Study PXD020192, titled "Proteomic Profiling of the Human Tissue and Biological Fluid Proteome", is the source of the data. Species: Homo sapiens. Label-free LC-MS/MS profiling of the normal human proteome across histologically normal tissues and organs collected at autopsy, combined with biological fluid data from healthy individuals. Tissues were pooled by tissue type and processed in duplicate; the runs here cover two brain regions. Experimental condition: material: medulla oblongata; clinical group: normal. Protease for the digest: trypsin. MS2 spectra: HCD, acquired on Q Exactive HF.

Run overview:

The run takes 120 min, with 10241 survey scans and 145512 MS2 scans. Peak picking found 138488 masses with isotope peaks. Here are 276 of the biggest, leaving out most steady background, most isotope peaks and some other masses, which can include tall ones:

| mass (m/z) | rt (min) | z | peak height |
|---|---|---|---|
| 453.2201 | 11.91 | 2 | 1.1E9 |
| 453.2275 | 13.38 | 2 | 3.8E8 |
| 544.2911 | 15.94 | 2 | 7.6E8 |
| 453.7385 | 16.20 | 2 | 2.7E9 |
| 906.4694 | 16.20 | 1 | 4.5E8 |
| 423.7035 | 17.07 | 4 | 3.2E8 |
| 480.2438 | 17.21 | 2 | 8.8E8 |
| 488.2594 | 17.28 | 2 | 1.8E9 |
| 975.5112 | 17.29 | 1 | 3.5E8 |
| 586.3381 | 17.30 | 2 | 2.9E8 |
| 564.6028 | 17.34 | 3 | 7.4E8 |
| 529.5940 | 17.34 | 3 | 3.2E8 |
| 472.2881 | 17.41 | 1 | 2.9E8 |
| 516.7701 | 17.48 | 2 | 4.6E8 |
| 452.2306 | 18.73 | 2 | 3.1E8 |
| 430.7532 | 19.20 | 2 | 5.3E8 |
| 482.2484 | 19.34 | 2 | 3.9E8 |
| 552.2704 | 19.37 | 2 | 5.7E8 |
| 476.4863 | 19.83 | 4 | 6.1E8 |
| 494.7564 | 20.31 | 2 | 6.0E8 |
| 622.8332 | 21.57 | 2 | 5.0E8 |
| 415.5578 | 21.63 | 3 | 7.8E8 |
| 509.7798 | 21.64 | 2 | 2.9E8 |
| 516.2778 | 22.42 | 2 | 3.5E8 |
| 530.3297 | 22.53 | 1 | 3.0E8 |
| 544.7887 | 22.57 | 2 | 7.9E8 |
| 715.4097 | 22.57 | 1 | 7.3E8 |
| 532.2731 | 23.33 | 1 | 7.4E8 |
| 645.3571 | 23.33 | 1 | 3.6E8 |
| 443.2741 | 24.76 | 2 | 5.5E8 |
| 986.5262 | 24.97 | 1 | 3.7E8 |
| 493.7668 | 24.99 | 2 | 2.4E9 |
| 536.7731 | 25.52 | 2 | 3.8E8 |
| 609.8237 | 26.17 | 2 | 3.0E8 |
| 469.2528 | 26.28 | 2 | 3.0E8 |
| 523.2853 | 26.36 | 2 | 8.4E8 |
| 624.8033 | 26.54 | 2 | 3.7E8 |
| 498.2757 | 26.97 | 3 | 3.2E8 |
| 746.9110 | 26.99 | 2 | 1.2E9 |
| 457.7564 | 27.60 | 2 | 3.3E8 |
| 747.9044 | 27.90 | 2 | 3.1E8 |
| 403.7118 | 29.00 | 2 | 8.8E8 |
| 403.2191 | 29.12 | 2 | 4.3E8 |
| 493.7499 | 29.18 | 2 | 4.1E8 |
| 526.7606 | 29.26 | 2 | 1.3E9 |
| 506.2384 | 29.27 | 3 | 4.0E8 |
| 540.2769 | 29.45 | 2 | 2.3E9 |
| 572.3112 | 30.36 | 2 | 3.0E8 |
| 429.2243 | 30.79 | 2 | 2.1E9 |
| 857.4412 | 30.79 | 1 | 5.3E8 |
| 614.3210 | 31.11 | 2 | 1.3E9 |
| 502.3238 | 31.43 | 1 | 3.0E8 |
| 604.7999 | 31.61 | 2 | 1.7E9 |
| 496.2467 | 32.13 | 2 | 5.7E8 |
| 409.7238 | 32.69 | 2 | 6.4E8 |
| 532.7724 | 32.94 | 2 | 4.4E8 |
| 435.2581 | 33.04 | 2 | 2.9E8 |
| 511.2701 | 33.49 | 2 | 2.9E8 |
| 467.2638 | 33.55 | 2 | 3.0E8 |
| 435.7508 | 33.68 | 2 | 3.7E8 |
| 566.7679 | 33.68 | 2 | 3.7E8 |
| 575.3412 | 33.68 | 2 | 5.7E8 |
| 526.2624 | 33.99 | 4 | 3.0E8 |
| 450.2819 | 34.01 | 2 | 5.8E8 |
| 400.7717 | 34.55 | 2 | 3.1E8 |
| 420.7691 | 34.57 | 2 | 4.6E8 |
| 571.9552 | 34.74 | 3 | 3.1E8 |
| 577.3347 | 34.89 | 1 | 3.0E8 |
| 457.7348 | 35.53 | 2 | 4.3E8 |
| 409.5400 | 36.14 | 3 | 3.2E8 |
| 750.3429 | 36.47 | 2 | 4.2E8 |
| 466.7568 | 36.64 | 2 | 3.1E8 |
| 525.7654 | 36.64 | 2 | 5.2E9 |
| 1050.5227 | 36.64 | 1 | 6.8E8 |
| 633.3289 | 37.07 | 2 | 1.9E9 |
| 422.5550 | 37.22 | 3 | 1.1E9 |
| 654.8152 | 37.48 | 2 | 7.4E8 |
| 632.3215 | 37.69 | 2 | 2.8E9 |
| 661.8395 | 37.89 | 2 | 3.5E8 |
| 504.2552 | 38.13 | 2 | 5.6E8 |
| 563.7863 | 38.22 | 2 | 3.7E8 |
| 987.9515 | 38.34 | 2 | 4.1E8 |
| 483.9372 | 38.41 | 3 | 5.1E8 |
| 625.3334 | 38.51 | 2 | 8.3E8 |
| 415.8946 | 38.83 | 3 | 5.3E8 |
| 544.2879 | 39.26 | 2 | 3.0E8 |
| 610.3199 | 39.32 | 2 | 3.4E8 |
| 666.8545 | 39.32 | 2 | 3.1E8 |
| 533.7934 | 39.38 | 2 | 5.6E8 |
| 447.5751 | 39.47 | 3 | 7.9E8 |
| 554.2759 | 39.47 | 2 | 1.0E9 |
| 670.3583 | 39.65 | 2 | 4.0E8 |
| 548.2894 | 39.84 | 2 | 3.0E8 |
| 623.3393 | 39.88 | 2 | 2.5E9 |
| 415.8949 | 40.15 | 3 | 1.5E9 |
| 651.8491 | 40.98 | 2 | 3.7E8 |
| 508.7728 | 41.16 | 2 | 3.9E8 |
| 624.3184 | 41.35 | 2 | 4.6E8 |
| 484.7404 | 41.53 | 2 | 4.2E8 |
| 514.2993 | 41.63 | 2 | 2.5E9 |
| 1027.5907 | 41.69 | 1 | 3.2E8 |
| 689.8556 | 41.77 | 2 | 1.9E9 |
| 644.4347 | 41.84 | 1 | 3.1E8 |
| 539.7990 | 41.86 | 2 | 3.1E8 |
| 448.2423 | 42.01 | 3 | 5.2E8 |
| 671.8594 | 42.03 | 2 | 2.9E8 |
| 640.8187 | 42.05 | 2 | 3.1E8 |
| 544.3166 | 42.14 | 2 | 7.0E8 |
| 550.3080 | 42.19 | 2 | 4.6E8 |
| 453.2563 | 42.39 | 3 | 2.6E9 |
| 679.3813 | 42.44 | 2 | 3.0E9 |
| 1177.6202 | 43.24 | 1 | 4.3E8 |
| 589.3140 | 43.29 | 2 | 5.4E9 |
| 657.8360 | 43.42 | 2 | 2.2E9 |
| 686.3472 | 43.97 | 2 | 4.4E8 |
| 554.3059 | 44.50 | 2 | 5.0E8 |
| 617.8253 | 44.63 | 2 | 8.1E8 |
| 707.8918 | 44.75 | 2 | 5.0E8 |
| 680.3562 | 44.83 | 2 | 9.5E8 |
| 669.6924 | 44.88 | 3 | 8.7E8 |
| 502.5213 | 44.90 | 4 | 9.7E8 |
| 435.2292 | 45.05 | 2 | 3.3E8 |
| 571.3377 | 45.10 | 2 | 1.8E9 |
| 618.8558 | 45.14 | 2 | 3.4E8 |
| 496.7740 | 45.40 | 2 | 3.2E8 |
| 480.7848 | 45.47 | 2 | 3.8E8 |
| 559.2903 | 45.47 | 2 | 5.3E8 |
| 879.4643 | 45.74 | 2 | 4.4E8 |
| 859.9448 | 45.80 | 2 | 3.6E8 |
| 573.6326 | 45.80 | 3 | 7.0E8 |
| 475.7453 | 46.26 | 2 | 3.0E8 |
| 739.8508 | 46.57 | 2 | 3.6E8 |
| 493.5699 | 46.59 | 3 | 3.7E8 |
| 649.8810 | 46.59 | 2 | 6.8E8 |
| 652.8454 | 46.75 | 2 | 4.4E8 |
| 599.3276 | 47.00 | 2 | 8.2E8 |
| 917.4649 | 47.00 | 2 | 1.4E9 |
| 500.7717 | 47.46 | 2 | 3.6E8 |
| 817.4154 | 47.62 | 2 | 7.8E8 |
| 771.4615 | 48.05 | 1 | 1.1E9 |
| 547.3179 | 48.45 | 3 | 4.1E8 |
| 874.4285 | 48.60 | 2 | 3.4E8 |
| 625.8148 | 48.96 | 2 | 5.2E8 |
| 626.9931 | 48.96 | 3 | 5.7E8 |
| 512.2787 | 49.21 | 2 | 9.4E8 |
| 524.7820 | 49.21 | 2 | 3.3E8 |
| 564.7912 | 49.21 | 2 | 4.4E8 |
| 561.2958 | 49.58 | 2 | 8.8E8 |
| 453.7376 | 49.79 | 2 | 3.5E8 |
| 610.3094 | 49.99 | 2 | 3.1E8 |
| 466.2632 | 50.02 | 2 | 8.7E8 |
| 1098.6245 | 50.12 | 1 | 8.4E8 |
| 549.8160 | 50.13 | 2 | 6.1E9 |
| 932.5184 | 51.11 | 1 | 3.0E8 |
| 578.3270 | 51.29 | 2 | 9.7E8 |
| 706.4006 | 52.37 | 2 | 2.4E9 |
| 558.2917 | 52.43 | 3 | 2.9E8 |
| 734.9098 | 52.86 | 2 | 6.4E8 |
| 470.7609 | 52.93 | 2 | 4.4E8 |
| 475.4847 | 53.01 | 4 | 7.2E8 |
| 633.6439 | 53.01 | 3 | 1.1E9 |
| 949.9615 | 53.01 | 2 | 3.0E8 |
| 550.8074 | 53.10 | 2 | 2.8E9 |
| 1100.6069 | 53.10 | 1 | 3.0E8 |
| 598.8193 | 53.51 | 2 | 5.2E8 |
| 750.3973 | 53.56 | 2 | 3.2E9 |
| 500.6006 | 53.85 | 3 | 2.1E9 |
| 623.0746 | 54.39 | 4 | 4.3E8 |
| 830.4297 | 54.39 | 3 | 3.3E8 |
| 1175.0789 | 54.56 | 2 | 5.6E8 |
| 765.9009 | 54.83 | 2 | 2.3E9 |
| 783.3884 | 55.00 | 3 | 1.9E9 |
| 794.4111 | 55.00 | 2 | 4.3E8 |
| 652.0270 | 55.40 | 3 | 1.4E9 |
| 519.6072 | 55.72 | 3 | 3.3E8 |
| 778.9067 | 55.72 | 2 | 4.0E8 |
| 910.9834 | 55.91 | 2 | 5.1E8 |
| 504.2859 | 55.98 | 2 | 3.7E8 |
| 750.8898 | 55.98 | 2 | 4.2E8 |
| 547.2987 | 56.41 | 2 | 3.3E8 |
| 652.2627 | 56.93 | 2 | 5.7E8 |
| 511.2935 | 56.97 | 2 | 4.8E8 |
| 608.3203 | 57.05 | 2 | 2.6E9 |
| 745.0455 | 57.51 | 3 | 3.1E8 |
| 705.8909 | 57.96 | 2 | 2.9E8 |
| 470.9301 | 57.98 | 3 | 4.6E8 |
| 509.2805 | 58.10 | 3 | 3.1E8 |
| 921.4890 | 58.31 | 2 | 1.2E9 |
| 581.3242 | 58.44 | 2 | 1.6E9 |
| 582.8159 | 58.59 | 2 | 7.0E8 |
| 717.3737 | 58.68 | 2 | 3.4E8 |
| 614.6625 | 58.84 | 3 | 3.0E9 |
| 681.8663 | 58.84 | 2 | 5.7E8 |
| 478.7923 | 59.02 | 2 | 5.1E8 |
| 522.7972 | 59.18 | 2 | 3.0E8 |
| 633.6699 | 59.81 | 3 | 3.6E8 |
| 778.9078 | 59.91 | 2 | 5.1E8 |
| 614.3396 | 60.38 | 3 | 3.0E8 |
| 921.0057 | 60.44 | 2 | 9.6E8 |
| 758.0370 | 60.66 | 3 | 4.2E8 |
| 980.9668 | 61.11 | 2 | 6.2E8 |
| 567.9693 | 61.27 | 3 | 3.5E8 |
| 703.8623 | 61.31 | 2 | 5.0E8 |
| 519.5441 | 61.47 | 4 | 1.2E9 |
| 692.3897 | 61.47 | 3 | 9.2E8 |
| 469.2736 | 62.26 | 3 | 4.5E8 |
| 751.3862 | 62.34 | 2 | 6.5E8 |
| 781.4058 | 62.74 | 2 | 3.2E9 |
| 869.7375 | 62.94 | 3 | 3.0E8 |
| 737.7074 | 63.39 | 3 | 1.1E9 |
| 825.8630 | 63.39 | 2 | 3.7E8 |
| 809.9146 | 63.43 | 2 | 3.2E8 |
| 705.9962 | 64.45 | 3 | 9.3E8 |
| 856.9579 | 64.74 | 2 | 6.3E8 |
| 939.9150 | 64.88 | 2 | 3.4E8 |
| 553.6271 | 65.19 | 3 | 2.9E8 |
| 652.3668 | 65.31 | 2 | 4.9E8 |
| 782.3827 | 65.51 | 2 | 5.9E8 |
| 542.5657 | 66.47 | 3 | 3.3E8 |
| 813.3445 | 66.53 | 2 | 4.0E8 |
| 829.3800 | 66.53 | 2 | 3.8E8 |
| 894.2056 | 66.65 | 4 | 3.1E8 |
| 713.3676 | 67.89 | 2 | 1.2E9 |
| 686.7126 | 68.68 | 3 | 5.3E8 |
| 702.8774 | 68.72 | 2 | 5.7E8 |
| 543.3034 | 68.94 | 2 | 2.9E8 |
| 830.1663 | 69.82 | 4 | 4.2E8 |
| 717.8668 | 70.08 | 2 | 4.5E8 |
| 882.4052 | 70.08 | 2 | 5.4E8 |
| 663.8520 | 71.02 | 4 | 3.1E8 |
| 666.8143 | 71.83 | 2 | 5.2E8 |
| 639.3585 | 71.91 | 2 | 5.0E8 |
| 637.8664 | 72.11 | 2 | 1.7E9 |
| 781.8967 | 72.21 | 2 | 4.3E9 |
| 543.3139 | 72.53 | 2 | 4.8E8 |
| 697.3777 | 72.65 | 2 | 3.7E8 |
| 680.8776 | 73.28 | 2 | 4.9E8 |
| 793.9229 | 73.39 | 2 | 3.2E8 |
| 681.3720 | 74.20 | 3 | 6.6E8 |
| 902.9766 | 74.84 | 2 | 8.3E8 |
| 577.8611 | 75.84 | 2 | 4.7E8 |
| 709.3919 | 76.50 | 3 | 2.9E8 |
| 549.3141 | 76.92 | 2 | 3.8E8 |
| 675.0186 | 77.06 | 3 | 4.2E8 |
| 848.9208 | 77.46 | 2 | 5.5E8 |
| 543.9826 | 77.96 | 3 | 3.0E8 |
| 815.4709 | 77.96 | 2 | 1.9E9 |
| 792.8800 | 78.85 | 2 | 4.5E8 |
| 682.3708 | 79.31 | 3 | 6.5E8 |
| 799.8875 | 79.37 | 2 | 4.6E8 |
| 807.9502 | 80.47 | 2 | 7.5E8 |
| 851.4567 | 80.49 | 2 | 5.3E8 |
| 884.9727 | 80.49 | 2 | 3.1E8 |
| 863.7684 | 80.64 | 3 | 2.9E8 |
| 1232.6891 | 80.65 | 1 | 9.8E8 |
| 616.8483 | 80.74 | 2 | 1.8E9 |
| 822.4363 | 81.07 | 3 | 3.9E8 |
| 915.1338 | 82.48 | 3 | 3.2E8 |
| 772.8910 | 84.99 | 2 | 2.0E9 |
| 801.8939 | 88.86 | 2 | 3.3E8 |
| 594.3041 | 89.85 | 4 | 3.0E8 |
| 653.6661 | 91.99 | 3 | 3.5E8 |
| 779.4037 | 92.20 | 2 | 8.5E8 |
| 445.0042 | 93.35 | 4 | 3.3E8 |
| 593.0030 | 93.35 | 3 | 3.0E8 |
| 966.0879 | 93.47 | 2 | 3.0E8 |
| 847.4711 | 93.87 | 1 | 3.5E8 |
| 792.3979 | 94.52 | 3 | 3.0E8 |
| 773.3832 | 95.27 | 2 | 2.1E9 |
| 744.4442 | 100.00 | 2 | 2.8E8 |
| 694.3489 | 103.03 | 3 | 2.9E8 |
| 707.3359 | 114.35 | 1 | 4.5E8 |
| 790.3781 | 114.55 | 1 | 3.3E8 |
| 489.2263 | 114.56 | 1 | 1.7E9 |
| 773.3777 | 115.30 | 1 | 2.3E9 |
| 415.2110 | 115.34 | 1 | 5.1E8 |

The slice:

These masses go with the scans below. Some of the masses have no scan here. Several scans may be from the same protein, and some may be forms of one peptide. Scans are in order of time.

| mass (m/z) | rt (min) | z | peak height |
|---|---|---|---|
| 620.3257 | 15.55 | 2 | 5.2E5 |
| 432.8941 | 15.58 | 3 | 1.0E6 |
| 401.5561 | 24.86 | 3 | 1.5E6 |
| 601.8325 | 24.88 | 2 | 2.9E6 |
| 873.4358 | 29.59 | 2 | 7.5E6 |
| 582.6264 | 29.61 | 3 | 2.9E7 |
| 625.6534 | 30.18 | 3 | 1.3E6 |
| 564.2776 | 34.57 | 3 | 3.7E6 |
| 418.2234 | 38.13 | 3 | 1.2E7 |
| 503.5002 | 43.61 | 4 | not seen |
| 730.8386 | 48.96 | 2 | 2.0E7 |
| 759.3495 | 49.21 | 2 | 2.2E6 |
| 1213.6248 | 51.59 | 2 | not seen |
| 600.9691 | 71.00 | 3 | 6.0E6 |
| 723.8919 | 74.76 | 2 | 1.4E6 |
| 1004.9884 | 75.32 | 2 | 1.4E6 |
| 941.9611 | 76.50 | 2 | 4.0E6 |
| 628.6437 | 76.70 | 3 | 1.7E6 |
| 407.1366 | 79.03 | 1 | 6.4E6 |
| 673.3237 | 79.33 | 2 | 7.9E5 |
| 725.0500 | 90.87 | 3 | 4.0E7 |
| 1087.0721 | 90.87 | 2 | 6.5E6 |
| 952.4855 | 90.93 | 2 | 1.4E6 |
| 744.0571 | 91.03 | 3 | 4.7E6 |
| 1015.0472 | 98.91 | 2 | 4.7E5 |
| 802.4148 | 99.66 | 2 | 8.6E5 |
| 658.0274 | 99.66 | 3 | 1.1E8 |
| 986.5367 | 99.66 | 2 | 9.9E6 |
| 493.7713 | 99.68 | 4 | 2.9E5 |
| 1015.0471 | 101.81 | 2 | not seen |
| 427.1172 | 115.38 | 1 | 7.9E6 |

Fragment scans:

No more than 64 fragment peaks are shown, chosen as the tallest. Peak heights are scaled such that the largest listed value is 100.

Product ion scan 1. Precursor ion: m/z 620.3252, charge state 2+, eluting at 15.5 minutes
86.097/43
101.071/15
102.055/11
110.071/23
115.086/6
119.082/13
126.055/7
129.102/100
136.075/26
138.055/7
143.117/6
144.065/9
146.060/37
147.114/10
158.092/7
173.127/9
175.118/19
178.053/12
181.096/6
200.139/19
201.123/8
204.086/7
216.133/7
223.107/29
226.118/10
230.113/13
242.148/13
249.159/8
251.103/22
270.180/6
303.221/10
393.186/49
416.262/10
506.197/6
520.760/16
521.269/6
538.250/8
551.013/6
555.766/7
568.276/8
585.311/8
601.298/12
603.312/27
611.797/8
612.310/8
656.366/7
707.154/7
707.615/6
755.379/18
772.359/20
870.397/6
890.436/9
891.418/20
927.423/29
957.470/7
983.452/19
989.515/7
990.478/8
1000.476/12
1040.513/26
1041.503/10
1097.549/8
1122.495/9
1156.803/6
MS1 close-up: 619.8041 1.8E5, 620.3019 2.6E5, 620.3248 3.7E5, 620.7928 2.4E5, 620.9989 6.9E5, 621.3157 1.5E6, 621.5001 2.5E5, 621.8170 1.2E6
Fragment assignments: y1 175.118, y3 416.262, y6 755.379, y7 870.397, y8 927.423, y9 1040.513, y9 2+ 520.760, b2 200.139, y1-NH3 158.092, imm. L/I 86.097, imm. Q 101.071, imm. H 110.071
Peptide: AKLGDSHDLQR
Confidence: 99%
From: Spectrin alpha chain, non-erythrocytic 1 (SPTAN1, Q13813)

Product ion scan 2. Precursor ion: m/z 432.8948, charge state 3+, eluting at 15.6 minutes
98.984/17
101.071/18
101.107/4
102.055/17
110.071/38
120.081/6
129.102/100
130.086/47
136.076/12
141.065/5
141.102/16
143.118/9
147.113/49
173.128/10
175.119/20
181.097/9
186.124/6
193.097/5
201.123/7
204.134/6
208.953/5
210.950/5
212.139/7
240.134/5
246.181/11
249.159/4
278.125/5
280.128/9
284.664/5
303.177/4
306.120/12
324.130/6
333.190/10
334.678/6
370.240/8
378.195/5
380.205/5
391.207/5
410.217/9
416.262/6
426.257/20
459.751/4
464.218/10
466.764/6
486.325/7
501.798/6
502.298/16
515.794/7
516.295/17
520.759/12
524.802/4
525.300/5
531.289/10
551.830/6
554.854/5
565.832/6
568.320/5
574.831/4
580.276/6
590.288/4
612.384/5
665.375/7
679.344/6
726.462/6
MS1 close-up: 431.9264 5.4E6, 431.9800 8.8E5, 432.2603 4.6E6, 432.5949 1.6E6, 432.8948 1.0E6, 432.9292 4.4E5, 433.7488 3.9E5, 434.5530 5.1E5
Relative to scan 1, the neutral mass is about 57.03 Da heavier. The peaks in common include that scan's y1, y3 and y9 2+.
Fragment assignments: y1 175.119, y2 303.177, y3 416.262, y4 531.289, y5 2+ 334.678, y6 2+ 378.195, y8 2+ 464.218, y9 2+ 520.759, b2-NH3 240.134, b2-H2O 2+ 120.081, a1 101.071, imm. K 101.107, imm. H 110.071
Peptide: [+57.0215]-AKLGDSHDLQR
Confidence: 55%
Close rivals: AK[+57.0215]LGDSHDLQR (prob. 15%)
The site of the modification is ambiguous.
From: Spectrin alpha chain, non-erythrocytic 1 (SPTAN1, Q13813), if the peptide is right

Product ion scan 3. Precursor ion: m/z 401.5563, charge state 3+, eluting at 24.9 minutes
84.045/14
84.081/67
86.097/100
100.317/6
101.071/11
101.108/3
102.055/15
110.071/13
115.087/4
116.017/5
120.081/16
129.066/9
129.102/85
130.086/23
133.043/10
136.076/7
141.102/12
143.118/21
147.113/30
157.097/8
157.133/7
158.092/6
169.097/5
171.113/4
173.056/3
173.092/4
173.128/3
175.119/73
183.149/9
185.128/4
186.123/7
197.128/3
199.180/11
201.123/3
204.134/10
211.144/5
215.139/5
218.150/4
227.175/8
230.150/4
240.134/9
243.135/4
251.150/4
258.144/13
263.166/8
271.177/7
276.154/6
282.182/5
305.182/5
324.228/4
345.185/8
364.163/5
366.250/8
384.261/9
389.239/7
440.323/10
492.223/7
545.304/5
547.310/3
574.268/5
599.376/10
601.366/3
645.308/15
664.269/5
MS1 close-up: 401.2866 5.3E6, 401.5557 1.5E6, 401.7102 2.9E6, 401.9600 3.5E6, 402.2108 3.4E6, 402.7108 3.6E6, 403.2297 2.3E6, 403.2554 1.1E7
Fragment assignments: y1 147.113, y2 204.134, y3 364.163, y5 492.223, y7 664.269, b4 440.323, y1-H2O 129.102, y1-NH3 130.086, y2-H2O 186.123, b3-NH3 324.228, a1 101.108, imm. K-NH3 84.081, imm. L/I 86.097, imm. C(cam) 133.043
Peptide: KLVVVGDGAC[+57.0215]GK
Confidence: 99%
From: Rho-related GTP-binding protein RhoB (RHOB, P62745)

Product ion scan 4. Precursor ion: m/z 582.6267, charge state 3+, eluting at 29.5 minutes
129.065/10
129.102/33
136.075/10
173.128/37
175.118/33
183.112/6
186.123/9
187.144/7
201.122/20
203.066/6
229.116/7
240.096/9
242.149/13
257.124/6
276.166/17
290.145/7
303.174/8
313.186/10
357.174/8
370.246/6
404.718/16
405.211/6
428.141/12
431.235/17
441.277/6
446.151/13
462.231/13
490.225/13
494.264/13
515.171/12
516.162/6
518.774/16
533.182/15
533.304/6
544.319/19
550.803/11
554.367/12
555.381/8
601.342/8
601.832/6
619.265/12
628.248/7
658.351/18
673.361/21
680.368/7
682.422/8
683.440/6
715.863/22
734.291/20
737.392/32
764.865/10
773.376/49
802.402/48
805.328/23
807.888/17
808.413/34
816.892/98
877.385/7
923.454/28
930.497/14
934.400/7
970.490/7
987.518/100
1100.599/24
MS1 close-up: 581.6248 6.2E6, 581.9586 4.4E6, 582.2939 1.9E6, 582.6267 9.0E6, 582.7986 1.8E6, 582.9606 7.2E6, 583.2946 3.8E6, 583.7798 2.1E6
Fragment assignments: y1 175.118, y2 303.174, y3 431.235, y4 544.319, y5 673.361, y6 802.402, y7 930.497, y8 987.518, y8 2+ 494.264, y9 1100.599, y9 2+ 550.803, y11 2+ 658.351, y12 2+ 715.863, y13 2+ 773.376, y14 2+ 816.892, b2 201.122, y8-NH3 970.490, y13-NH3 2+ 764.865, y14-H2O 2+ 807.888, b2-H2O 183.112, b6-H2O 628.248, a2 173.128, internal GK 186.123, internal SD 203.066, internal IQ 242.149, internal QQ 257.124, internal DDNT 446.151
Peptide: LSDDNTIGKEEIQQR
Confidence: 99%
From: Spectrin alpha chain, non-erythrocytic 1 (SPTAN1, Q13813)

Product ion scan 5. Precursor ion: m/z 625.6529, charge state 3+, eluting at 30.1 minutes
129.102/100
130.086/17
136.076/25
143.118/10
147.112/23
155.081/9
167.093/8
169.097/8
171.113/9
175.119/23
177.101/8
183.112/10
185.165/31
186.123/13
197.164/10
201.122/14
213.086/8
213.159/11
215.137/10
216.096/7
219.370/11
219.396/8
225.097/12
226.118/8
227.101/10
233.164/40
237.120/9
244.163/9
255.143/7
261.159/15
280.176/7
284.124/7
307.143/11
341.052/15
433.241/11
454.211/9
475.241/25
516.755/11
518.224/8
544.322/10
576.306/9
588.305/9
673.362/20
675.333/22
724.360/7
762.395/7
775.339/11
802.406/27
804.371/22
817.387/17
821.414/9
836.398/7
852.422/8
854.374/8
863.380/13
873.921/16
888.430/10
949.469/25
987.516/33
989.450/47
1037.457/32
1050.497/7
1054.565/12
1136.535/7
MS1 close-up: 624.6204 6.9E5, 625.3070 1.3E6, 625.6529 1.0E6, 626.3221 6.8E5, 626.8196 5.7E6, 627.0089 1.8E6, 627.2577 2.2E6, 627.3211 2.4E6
Compared with scan 4, this peptide measures about 129.08 Da heavier. The peaks in common include scan 4's y1, y4, y5, y6 and y8.
Fragment assignments: y1 175.119, y4 544.322, y5 673.362, y6 802.406, y8 987.516, y14 2+ 817.387, y15 2+ 873.921, b7 775.339, b8 888.430
Peptide: KLSDDN[+0.9840]TIGKEEIQQR
Confidence: 90%
From: Spectrin alpha chain, non-erythrocytic 1 (SPTAN1, Q13813)

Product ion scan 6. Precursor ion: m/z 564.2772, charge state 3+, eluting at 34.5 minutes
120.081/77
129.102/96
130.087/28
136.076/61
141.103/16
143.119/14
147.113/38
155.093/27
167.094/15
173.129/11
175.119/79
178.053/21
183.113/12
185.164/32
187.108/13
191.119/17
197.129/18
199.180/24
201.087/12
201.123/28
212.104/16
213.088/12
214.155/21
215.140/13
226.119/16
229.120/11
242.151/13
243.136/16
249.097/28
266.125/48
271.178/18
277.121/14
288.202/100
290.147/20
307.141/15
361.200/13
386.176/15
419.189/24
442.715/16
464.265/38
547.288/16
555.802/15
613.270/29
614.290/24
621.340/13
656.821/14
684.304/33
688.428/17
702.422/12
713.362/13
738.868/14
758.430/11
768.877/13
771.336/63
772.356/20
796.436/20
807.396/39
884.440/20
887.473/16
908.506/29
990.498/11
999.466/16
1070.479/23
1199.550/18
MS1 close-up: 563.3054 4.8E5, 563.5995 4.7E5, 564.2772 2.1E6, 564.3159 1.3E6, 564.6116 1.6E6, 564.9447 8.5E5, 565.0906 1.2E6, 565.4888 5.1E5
Fragment assignments: y1 175.119, y2 290.147, y3 419.189, y4 613.270, y4 2+ 307.141, y5 684.304, y6 771.336, y6 2+ 386.176, y7 884.440, y7 2+ 442.715, y8 999.466, y9 1070.479, y10 1199.550, y11 2+ 656.821, y12 2+ 713.362, b2 266.125, b5 621.340, b7 807.396, y13-NH3 2+ 768.877, b2-NH3 249.097, b3-H2O 361.200, b9-NH3 990.498
Peptide: HQLLEADISAH[+57.0215]EDR
Confidence: 90%
From: Spectrin alpha chain, non-erythrocytic 1 (SPTAN1, Q13813)

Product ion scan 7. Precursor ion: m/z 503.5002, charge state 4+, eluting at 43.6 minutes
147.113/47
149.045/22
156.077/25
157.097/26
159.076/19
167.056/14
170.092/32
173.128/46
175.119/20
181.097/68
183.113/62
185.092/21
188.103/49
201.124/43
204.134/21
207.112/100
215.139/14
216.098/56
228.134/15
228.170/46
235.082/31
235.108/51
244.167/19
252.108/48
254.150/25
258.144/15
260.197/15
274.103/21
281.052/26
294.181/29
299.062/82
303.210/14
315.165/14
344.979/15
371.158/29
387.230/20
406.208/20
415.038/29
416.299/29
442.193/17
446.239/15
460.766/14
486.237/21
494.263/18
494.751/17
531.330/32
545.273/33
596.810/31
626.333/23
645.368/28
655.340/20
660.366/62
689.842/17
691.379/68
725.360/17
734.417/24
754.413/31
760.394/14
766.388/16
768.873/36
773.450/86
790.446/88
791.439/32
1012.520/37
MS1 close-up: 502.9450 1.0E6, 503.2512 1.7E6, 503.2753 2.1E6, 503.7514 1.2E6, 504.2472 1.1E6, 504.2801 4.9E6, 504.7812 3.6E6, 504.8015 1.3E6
Fragment assignments: -
Peptide: unassigned

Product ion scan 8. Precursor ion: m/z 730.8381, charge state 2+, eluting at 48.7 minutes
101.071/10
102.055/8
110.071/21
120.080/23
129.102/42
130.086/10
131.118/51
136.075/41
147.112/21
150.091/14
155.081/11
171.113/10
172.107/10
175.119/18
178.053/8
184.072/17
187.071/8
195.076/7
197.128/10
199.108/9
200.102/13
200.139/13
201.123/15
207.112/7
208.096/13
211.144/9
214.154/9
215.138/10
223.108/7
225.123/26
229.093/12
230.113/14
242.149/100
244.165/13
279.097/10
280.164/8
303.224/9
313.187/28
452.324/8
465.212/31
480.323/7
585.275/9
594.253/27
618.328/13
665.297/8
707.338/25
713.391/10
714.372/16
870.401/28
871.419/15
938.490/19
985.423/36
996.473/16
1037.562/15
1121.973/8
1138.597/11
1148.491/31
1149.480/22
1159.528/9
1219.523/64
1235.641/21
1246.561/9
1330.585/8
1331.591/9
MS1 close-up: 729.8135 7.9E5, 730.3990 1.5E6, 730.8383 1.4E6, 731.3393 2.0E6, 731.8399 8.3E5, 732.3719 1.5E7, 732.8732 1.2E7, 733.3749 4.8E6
Fragment assignments: y1 147.112, y4 465.212, y5 594.253, y6 707.338, y7 870.401, y8 985.423, y9 1148.491, y10 1219.523, b2 242.149, b3 313.187, b8 996.473, y1-H2O 129.102, y1-NH3 130.086, y2-H2O 200.139, y2-NH3 201.123, y11-H2O 2+ 665.297, b2-NH3 225.123, a2 214.154, internal QA-CO 172.107, internal QA 200.102, internal YD 279.097, imm. Q 101.071, imm. E 102.055, imm. Y 136.075
Peptide: IQAYDYLEC[+57.0215]SAK
Confidence: 99%
From: Rho-related GTP-binding protein RhoB (RHOB, P62745)

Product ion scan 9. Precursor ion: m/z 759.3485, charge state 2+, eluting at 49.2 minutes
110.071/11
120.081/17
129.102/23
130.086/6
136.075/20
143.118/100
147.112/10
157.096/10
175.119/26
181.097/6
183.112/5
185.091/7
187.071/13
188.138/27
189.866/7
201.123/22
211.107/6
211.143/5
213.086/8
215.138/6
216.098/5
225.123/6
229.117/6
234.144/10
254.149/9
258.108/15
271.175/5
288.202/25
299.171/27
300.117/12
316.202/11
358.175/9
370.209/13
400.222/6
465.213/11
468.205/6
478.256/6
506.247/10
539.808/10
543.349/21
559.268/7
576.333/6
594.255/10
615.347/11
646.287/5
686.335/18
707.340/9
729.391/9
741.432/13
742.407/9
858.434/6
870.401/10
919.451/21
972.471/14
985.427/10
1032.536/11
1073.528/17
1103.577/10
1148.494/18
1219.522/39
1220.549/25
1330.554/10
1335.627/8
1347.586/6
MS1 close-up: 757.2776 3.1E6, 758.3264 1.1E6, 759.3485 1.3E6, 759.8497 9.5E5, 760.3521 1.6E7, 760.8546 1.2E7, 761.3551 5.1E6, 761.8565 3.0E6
Compared with scan 8, the neutral mass is about 57.02 Da heavier. Recurring here: scan 8's y1, y4, y5, y6, y7, y8, y9 and y10. Moved by the same mass: that scan's b2 to 299.171, b3 to 370.209.
Fragment assignments: y1 147.112, y4 465.213, y5 594.255, y6 707.340, y7 870.401, y8 985.427, y9 1148.494, y10 1219.522, y11 1347.586, b2 299.171, b3 370.209, y1-H2O 129.102, y1-NH3 130.086, y2-NH3 201.123, y11-NH3 1330.554, a1 143.118, a2 271.175, imm. Y 136.075
Peptide: [+57.0215]-IQAYDYLEC[+57.0215]SAK
Confidence: 85%
From: Rho-related GTP-binding protein RhoB (RHOB, P62745)

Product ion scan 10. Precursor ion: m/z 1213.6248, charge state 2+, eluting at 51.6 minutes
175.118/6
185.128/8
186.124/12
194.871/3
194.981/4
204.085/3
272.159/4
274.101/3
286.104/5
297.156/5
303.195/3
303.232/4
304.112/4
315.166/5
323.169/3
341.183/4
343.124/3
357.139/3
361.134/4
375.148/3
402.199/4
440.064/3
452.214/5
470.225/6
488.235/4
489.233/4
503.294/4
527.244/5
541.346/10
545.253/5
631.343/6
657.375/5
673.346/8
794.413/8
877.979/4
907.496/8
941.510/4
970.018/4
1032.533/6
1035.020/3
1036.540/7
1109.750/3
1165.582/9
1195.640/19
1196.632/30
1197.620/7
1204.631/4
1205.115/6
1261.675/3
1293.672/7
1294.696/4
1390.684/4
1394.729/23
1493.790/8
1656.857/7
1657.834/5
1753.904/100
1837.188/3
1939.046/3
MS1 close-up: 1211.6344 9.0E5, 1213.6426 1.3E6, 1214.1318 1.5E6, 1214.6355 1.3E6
Fragment assignments: y1 175.118, y4 503.294, y5 631.343, y6 794.413, y7 907.496, y8 1036.540, y9 1165.582, y10 1293.672, y11 1394.729, y12 1493.790, y13 1656.857, y14 1753.904, y15 2+ 941.510, y16 1939.046, y16 2+ 970.018, b2 185.128, b3 272.159, b5 488.235, b6 545.253, b7 673.346, b10 1032.533, b12 1261.675, b4-H2O 341.183, b5-H2O 470.225, b6-H2O 527.244, precursor-H2O 2+ 1204.631, precursor-NH3 2+ 1205.115, internal GK 186.124, internal SEG 274.101, internal SSE-H2O 286.104, internal EGK-H2O 297.156, internal SSE 304.112, internal EGK 315.166, internal SSEG 361.134, internal SEGK 402.199
Peptide: ALSSEGKPYVTKEELYQNLTR
Confidence: 90%
From: Spectrin alpha chain, non-erythrocytic 1 (SPTAN1, Q13813)

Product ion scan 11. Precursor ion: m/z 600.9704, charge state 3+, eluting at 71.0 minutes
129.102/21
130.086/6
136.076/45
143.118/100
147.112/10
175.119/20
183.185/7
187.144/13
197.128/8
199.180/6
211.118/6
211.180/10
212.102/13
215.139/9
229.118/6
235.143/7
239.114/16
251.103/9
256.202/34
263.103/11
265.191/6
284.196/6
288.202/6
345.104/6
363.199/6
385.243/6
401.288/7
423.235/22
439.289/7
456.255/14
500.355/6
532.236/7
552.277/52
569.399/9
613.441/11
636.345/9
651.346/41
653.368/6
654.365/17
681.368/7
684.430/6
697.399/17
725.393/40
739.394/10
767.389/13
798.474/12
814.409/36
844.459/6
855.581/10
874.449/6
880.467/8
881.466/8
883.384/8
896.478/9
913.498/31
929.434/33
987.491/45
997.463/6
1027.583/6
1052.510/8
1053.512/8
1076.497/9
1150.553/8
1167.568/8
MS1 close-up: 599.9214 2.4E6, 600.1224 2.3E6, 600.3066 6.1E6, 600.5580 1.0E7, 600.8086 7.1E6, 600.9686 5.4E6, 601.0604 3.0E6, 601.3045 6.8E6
Fragment assignments: y1 175.119, y3 423.235, y4 552.277, y5 651.346, y6 814.409, y7 929.434, y8 1076.497, b4 456.255, b7 725.393, b7 2+ 363.199, b9 987.491, b10 1150.553, b6-H2O 636.345, a7 697.399, internal VE 229.118, internal FD 263.103, internal PTAFD 532.236, imm. Y 136.076
Peptide: GRELPTAFDYVEFTR
Confidence: 99%
From: Spectrin alpha chain, non-erythrocytic 1 (SPTAN1, Q13813)

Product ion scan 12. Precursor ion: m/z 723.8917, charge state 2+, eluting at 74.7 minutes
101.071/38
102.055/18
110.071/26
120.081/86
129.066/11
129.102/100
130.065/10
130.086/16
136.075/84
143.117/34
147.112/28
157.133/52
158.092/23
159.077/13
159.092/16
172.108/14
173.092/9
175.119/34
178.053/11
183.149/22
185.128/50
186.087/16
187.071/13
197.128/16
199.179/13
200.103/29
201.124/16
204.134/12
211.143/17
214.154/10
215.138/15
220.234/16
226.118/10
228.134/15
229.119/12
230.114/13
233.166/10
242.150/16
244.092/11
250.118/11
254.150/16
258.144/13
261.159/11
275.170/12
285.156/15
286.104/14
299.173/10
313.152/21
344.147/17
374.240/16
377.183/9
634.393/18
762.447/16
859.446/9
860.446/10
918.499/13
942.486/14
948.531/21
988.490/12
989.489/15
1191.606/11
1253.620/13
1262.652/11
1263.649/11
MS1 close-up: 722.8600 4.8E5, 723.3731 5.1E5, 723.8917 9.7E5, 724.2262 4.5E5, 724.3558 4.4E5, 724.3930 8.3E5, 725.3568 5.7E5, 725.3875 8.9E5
Fragment assignments: y1 147.112, y2 275.170, y3 374.240, y5 634.393, y6 762.447, y7 948.531, y9 1191.606, y10 1262.652, b2 185.128, y1-H2O 129.102, y1-NH3 130.086, y2-NH3 258.144, a2 157.133, imm. Q 101.071, imm. F 120.081, imm. W 159.092, y10 13C 1263.649
Peptide: ALADQWQFLVQK
Confidence: 99%
From: Spectrin alpha chain, non-erythrocytic 1 (SPTAN1, Q13813)

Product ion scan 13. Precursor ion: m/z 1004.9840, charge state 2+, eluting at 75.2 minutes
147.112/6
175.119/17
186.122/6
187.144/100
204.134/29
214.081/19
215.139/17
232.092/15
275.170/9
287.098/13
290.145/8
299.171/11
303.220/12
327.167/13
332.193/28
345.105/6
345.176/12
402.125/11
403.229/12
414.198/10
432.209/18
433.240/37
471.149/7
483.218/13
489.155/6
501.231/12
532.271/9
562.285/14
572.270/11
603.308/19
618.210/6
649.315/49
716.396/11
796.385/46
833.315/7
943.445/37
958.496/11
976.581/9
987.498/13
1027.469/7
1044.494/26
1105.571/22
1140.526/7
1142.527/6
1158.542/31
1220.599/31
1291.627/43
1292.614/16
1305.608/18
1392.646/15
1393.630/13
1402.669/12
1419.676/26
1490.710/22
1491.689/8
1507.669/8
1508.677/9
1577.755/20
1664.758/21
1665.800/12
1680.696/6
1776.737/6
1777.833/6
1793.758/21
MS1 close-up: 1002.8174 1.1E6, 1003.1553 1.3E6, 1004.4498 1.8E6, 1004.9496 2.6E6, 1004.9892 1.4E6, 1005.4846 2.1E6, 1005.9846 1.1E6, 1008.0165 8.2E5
Fragment assignments: y1 175.119, y2 290.145, y3 403.229, y4 532.271, y5 603.308, y6 716.396, y8 958.496, y9 1105.571, y10 1220.599, y11 1291.627, y12 1419.676, y13 1490.710, y14 1577.755, b2 232.092, b3 345.176, b4 432.209, y12-NH3 1402.669, b2-H2O 214.081, b3-H2O 327.167, b4-H2O 414.198, b5-H2O 501.231, b6-H2O 572.270
Peptide: [+57.0215]-SSLSSAQADFNQLAELDR
Confidence: 70%
From: Spectrin alpha chain, non-erythrocytic 1 (SPTAN1, Q13813), if the peptide is right

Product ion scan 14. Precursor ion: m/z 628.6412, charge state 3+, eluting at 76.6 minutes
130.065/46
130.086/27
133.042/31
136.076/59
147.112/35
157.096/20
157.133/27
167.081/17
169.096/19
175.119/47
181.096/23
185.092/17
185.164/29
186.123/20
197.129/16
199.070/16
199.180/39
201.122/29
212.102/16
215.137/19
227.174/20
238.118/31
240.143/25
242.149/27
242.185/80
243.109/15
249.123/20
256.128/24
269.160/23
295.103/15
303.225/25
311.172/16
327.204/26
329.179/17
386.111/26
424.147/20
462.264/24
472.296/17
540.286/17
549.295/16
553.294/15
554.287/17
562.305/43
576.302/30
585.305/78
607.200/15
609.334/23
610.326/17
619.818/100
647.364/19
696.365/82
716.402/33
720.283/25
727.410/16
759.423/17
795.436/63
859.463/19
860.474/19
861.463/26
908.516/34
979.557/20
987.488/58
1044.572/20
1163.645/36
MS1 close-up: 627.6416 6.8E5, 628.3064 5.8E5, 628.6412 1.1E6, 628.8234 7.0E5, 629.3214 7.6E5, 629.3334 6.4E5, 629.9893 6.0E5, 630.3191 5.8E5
Fragment assignments: y1 175.119, y4 462.264, y5 609.334, y6 696.365, y7 795.436, y8 908.516, y9 979.557, y11 1163.645, b6 607.200, b7 720.283, a1 133.042, internal PSA-H2O 238.118, internal PSA 256.128
Peptide: C[+57.0215]AAGSC[+57.0215]IPSAIVSFTVSR with an M+1 precursor
Confidence: 99%
From: Membrane protein MLC1 (MLC1, Q15049)

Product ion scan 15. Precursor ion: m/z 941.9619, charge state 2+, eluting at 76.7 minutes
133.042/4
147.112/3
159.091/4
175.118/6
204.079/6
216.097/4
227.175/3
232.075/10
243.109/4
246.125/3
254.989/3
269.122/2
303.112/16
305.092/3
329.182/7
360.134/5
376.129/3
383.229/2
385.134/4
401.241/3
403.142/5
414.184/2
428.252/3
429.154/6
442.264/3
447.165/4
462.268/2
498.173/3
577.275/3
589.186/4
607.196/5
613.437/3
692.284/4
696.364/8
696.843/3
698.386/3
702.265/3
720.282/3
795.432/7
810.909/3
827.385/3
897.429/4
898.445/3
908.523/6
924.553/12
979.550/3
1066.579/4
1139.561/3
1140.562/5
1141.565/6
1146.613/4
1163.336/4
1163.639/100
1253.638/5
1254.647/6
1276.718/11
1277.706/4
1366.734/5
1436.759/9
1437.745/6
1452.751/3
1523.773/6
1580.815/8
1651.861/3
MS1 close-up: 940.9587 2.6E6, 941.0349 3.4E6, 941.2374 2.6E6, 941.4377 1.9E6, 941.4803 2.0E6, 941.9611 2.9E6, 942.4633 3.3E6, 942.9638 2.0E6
Fragment assignments: y1 175.118, y4 462.268, y6 696.364, y7 795.432, y8 908.523, y9 979.550, y10 1066.579, y11 1163.639, y12 1276.718, y13 1436.759, y14 1523.773, y15 1580.815, y16 1651.861, b2 232.075, b3 303.112, b4 360.134, b5 447.165, b6 607.196, b7 720.282, y11-NH3 1146.613, b5-H2O 429.154, b6-H2O 589.186, b7-H2O 702.265, a1 133.042, a2 204.079, a7 692.284, internal AGS 216.097, internal GSC[+57.0215] 305.092, internal AGSC[+57.0215] 376.129
Peptide: C[+57.0215]AAGSC[+57.0215]IPSAIVSFTVSR
Confidence: 99%
From: Membrane protein MLC1 (MLC1, Q15049)

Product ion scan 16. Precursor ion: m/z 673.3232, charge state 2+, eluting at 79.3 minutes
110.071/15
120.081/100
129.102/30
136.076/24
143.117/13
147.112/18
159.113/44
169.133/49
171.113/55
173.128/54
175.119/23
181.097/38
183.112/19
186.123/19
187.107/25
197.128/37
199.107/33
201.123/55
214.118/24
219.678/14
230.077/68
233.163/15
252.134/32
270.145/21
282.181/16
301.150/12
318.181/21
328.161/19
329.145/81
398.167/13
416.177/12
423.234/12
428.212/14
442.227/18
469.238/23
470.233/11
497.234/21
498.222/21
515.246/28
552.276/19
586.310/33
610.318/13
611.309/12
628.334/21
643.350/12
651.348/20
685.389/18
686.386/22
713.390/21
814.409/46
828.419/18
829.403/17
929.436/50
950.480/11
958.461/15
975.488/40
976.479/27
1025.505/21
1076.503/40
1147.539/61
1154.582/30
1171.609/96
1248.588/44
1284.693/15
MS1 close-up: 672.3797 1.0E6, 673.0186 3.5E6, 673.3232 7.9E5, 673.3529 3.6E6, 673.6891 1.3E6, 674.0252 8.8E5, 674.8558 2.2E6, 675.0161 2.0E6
Relative to scan 11, the neutral mass is about 455.26 Da lighter. The peaks in common include scan 11's y1, y3, y4, y5, y6, y7 and y8.
Fragment assignments: y1 175.119, y3 423.234, y4 552.276, y5 651.348, y6 814.409, y7 929.436, y8 1076.503, y9 1147.539, y10 1248.588, b2 199.107, b3 270.145, b2-H2O 181.097, b3-H2O 252.134, a2 171.113, imm. F 120.081, imm. Y 136.076
Peptide: PTAFDYVEFTR
Confidence: 99%
From: Spectrin alpha chain, non-erythrocytic 1 (SPTAN1, Q13813)

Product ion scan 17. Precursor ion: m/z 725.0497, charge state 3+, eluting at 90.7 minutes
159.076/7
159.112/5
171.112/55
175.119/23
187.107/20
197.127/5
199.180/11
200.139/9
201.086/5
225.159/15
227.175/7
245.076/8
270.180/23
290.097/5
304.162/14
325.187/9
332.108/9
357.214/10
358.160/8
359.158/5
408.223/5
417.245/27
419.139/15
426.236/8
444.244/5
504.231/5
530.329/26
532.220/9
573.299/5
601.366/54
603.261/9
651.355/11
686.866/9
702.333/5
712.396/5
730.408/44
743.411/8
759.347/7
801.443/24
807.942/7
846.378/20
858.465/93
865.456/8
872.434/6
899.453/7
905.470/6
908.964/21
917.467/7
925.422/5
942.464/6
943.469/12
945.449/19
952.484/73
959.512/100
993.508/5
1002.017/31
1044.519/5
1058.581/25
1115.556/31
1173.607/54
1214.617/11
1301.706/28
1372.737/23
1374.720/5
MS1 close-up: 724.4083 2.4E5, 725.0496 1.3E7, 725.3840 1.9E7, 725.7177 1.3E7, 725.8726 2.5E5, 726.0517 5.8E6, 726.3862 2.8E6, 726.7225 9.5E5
Fragment assignments: y1 175.119, y2 304.162, y3 417.245, y4 530.329, y5 601.366, y6 730.408, y7 801.443, y8 858.465, y9 959.512, y10 1058.581, y11 1173.607, y12 1301.706, y12 2+ 651.355, y13 1372.737, y13 2+ 686.866, y14 2+ 743.411, y15 2+ 807.942, y16 2+ 865.456, y17 2+ 908.964, y18 2+ 952.484, y19 2+ 1002.017, b2 171.112, b3 270.180, b4 357.214, b5 444.244, b9 872.434, b11 1115.556, b12 1214.617, y6-H2O 712.396, y18-H2O 2+ 943.469, y19-NH3 2+ 993.508, b5-H2O 426.236, internal TG 159.076, internal VS-CO 159.112, internal VS 187.107, internal LL-CO 199.180, internal AK 200.139, internal AE 201.086, internal LL 227.175, internal DE 245.076, internal SSD 290.097, internal SDE 332.108, internal DEL 358.160, internal TGAE 359.158, internal SSDE 419.139
Peptide: GLVSSDELAKDVTGAEALLER
Confidence: 99%
From: Spectrin alpha chain, non-erythrocytic 1 (SPTAN1, Q13813)

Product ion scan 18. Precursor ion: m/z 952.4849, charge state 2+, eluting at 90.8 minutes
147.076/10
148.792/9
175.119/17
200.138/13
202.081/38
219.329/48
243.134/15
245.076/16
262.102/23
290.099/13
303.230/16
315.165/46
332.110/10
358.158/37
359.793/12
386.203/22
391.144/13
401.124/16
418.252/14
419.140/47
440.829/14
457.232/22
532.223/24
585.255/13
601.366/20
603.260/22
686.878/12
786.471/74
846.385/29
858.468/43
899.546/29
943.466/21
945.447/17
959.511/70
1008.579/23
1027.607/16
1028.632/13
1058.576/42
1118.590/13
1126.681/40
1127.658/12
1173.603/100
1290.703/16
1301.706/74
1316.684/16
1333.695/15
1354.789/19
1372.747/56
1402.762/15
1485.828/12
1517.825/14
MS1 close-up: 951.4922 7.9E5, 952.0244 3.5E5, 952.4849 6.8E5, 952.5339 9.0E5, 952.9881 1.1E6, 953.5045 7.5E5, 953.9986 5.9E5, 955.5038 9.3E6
Against scan 17, the neutral mass is about 269.17 Da lighter. The peaks in common include scan 17's y5, y8, y9, y10, y11, y12, y13 and y13 2+. Moved by the same mass: that scan's b9 to 603.260 (b6 here), b11 to 846.385 (b8 here), b12 to 945.447 (b9 here).
Fragment assignments: y1 175.119, y5 601.366, y8 858.468, y9 959.511, y10 1058.576, y11 1173.603, y12 1301.706, y13 1372.747, y13 2+ 686.878, y14 1485.828, b3 290.099, b4 419.140, b5 532.223, b6 603.260, b8 846.385, b9 945.447, b4-H2O 401.124, b6-H2O 585.255, a2 147.076, a3 262.102, a4 391.144, precursor-H2O 2+ 943.466, internal AK 200.138, internal EL 243.134, internal DE 245.076, internal AKD 315.165, internal SDE 332.110, internal DEL 358.158
Peptide: SSDELAKDVTGAEALLER
Confidence: 99%
From: Spectrin alpha chain, non-erythrocytic 1 (SPTAN1, Q13813)

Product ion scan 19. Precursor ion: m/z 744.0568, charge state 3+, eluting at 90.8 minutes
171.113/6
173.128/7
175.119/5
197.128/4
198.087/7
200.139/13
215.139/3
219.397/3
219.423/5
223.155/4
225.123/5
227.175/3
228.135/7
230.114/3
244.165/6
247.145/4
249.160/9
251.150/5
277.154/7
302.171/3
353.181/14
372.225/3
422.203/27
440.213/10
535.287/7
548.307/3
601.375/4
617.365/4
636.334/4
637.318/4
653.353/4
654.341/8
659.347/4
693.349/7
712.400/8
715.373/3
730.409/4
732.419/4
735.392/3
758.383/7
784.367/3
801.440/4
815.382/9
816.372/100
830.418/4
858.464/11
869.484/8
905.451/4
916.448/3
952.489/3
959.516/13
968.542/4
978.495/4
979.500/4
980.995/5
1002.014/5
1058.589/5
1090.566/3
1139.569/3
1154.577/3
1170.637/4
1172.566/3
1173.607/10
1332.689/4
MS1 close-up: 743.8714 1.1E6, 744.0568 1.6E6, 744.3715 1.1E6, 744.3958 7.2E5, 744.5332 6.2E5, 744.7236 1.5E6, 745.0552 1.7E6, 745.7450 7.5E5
Compared with scan 17, the neutral mass is about 57.02 Da heavier. Shared peaks include that scan's y6, y7, y8, y9, y10, y11, y18 2+ and y19 2+. Shifted by that mass: that scan's b2 to 228.135, b11 to 1172.566.
Fragment assignments: y1 175.119, y5 601.375, y6 730.409, y7 801.440, y8 858.464, y9 959.516, y10 1058.589, y11 1173.607, y18 2+ 952.489, y19 2+ 1002.014, b2 228.135, b11 1172.566, b12 2+ 636.334, b14 2+ 715.373, y6-H2O 712.400, b11-H2O 1154.577, a2 200.139, internal TGA 230.114
Peptide: [+57.0215]-GLVSSDELAKDVTGAEALLER
Confidence: 65%
Close rivals: GLVSSDELAK[+57.0215]DVTGAEALLER (prob. 5%)
The site of the modification is ambiguous.
From: Spectrin alpha chain, non-erythrocytic 1 (SPTAN1, Q13813), if the peptide is right

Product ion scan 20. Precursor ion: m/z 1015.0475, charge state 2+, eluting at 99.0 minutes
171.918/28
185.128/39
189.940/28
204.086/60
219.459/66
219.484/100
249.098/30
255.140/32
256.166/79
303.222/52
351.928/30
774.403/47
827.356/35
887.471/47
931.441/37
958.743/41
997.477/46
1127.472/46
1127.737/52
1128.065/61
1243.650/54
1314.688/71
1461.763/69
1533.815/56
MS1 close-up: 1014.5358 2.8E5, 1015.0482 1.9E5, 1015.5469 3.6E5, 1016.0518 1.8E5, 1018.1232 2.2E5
Fragment assignments: y7 774.403, y8 887.471, y11 1243.650, y12 1314.688, y13 1461.763, b2 185.128, b3 256.166
Peptide: IAALQAFADQLIAAGH[+57.0215]YAK
Confidence: 35%
From: Spectrin alpha chain, non-erythrocytic 1 (SPTAN1, Q13813), if the peptide is right

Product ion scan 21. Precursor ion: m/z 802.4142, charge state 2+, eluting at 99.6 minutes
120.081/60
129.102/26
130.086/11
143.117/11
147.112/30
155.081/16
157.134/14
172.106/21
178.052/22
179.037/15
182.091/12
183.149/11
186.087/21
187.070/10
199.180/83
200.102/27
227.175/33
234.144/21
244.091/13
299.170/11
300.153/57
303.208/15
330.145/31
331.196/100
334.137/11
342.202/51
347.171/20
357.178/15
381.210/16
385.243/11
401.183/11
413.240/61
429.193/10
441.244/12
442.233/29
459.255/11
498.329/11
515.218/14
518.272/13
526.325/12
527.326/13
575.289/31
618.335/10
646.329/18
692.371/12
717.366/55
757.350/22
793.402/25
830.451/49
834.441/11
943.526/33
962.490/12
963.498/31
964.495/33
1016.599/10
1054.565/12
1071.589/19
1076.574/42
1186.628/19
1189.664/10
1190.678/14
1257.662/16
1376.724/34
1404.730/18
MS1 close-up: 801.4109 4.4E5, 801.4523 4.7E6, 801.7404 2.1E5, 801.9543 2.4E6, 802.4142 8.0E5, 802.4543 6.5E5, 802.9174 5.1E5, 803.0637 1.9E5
Fragment assignments: y1 147.112, y3 381.210, y4 518.272, y5 575.289, y6 646.329, y7 717.366, y8 830.451, y9 943.526, y10 1071.589, y11 1186.628, y12 1257.662, y13 1404.730, b2 200.102, b3 347.171, y1-H2O 129.102, y1-NH3 130.086, y10-NH3 1054.565, b2-H2O 182.091, b3-NH3 330.145, b4-NH3 401.183, b5-H2O 515.218, b7-NH3 757.350, a2 172.106, precursor-H2O 2+ 793.402, internal FAD 334.137, internal DQL 357.178, imm. F 120.081
Peptide: QAFADQLIAAGHYAK
Confidence: 99%
From: Spectrin alpha chain, non-erythrocytic 1 (SPTAN1, Q13813)

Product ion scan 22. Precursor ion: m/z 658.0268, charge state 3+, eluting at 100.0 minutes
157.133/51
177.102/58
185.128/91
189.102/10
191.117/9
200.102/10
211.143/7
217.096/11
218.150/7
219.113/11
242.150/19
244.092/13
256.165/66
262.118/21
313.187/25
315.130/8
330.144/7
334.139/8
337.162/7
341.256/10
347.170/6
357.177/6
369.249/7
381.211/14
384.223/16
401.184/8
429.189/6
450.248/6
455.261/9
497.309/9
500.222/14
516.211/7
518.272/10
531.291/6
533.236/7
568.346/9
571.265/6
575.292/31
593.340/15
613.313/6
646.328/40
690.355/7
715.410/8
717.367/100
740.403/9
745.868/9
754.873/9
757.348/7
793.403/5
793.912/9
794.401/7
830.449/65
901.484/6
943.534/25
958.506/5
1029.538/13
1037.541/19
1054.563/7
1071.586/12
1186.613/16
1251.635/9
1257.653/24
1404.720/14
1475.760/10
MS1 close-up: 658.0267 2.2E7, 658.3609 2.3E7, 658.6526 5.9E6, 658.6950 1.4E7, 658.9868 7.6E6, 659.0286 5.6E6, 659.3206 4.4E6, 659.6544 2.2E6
Against scan 21, this peptide measures about 368.24 Da heavier. The two peak together, so the shorter may have broken off the longer in the ion source. The peaks in common include that scan's y6, y7, y8, y9, y10, y11, y12 and y13. Moved by the same mass: scan 21's b2 to 568.346 (b6 here), b3 to 715.410 (b7 here).
Fragment assignments: y2 218.150, y3 381.211, y4 518.272, y5 575.292, y6 646.328, y7 717.367, y8 830.449, y9 943.534, y10 1071.586, y11 1186.613, y12 1257.653, y13 1404.720, y14 1475.760, b2 185.128, b3 256.165, b4 369.249, b5 497.309, b6 568.346, b7 715.410, b9 901.484, b10 1029.538, y10-NH3 1054.563, y15-H2O 2+ 793.403, a2 157.133, a4 341.256, internal AF-CO 191.117, internal QA 200.102, internal AF 219.113, internal LQ 242.150, internal DQ 244.092, internal ALQ 313.187, internal ADQ 315.130, internal FAD 334.139, internal AAGH 337.162, internal QAF 347.170, internal DQL 357.177, internal AALQ 384.223, internal AGHY 429.189
Peptide: IAALQAFADQLIAAGHYAK
Confidence: 99%
From: Spectrin alpha chain, non-erythrocytic 1 (SPTAN1, Q13813)

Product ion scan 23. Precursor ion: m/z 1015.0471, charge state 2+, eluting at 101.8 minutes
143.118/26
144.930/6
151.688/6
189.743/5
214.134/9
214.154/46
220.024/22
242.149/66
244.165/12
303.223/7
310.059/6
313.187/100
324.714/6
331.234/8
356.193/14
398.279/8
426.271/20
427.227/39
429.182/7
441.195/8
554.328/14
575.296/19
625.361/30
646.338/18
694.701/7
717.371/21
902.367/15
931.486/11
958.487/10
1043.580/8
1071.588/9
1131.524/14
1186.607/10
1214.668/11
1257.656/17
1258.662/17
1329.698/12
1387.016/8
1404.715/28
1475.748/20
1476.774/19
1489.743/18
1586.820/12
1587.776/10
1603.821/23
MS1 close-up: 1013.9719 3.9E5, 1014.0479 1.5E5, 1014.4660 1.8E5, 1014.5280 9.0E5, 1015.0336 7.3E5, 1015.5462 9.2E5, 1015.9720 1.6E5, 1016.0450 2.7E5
Compared with scan 22, the neutral mass is about 57.02 Da heavier. Shared peaks include that scan's y5, y6, y7, y10, y11, y12, y13 and y14. Shifted by that mass: that scan's b2 to 242.149, b3 to 313.187, b4 to 426.271, b5 to 554.328, b6 to 625.361.
Fragment assignments: y5 575.296, y6 646.338, y7 717.371, y10 1071.588, y11 1186.607, y12 1257.656, y13 1404.715, y14 1475.748, y15 1603.821, b2 242.149, b3 313.187, b4 426.271, b5 554.328, b6 625.361, b9 958.487, y15-NH3 1586.820, a1 143.118, a2 214.154, a4 398.279, y12 13C 1258.662
Peptide: [+57.0215]-IAALQAFADQLIAAGHYAK
Confidence: 70%
From: Spectrin alpha chain, non-erythrocytic 1 (SPTAN1, Q13813), if the peptide is right

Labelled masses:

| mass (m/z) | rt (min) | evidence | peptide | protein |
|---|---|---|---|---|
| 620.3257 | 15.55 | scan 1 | AKLGDSHDLQR | SPTAN1 |
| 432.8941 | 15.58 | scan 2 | [+57.0215]-AKLGDSHDLQR (uncertain) | SPTAN1, if the peptide is right |
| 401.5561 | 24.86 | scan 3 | KLVVVGDGAC[+57.0215]GK | RHOB |
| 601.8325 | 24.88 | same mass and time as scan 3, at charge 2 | KLVVVGDGAC[+57.0215]GK | RHOB |
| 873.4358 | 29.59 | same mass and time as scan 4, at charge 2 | LSDDNTIGKEEIQQR | SPTAN1 |
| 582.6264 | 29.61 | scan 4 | LSDDNTIGKEEIQQR | SPTAN1 |
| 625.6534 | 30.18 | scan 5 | KLSDDN[+0.9840]TIGKEEIQQR | SPTAN1 |
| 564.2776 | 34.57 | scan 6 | HQLLEADISAH[+57.0215]EDR | SPTAN1 |
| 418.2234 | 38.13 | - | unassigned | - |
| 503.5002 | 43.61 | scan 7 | unassigned | - |
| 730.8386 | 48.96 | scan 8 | IQAYDYLEC[+57.0215]SAK | RHOB |
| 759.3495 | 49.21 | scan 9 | [+57.0215]-IQAYDYLEC[+57.0215]SAK | RHOB |
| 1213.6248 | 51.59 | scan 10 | ALSSEGKPYVTKEELYQNLTR | SPTAN1 |
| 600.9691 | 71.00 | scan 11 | GRELPTAFDYVEFTR | SPTAN1 |
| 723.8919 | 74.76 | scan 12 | ALADQWQFLVQK | SPTAN1 |
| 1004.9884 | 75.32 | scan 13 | [+57.0215]-SSLSSAQADFNQLAELDR (uncertain) | SPTAN1, if the peptide is right |
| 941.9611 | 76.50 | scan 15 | C[+57.0215]AAGSC[+57.0215]IPSAIVSFTVSR | MLC1 |
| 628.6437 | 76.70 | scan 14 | C[+57.0215]AAGSC[+57.0215]IPSAIVSFTVSR with an M+1 precursor | MLC1 |
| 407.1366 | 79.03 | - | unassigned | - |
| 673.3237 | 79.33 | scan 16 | PTAFDYVEFTR | SPTAN1 |
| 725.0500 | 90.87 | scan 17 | GLVSSDELAKDVTGAEALLER | SPTAN1 |
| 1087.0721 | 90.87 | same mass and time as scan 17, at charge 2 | GLVSSDELAKDVTGAEALLER | SPTAN1 |
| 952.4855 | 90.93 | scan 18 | SSDELAKDVTGAEALLER | SPTAN1 |
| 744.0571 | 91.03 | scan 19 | [+57.0215]-GLVSSDELAKDVTGAEALLER (uncertain) | SPTAN1, if the peptide is right |
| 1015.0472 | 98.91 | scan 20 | IAALQAFADQLIAAGH[+57.0215]YAK (only a guess) | SPTAN1, if the peptide is right |
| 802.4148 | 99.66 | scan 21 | QAFADQLIAAGHYAK | SPTAN1 |
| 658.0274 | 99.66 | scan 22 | IAALQAFADQLIAAGHYAK | SPTAN1 |
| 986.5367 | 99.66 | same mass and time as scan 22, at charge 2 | IAALQAFADQLIAAGHYAK | SPTAN1 |
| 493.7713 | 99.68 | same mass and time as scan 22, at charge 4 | IAALQAFADQLIAAGHYAK | SPTAN1 |
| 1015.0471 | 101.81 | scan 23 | [+57.0215]-IAALQAFADQLIAAGHYAK (uncertain) | SPTAN1, if the peptide is right |
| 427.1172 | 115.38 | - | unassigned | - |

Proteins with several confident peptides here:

- Scans 1, 4, 5, 6, 10, 11, 12, 16, 17, 18, 21 and 22: 12 peptides of Spectrin alpha chain, non-erythrocytic 1 (SPTAN1, Q13813). These scans cover residues 1333-1343, 1360-1380, 1501-1519, 1635-1646, 1700-1713, 1829-1844, 2415-2435 and 2453-2467 of its 2472 residues. Scans 2, 13, 19, 20 and 23 may belong here too.
- Scans 3, 8 and 9: 2 peptides of Rho-related GTP-binding protein RhoB (RHOB, P62745). These scans cover residues 7-18 and 151-162 of its 196 residues.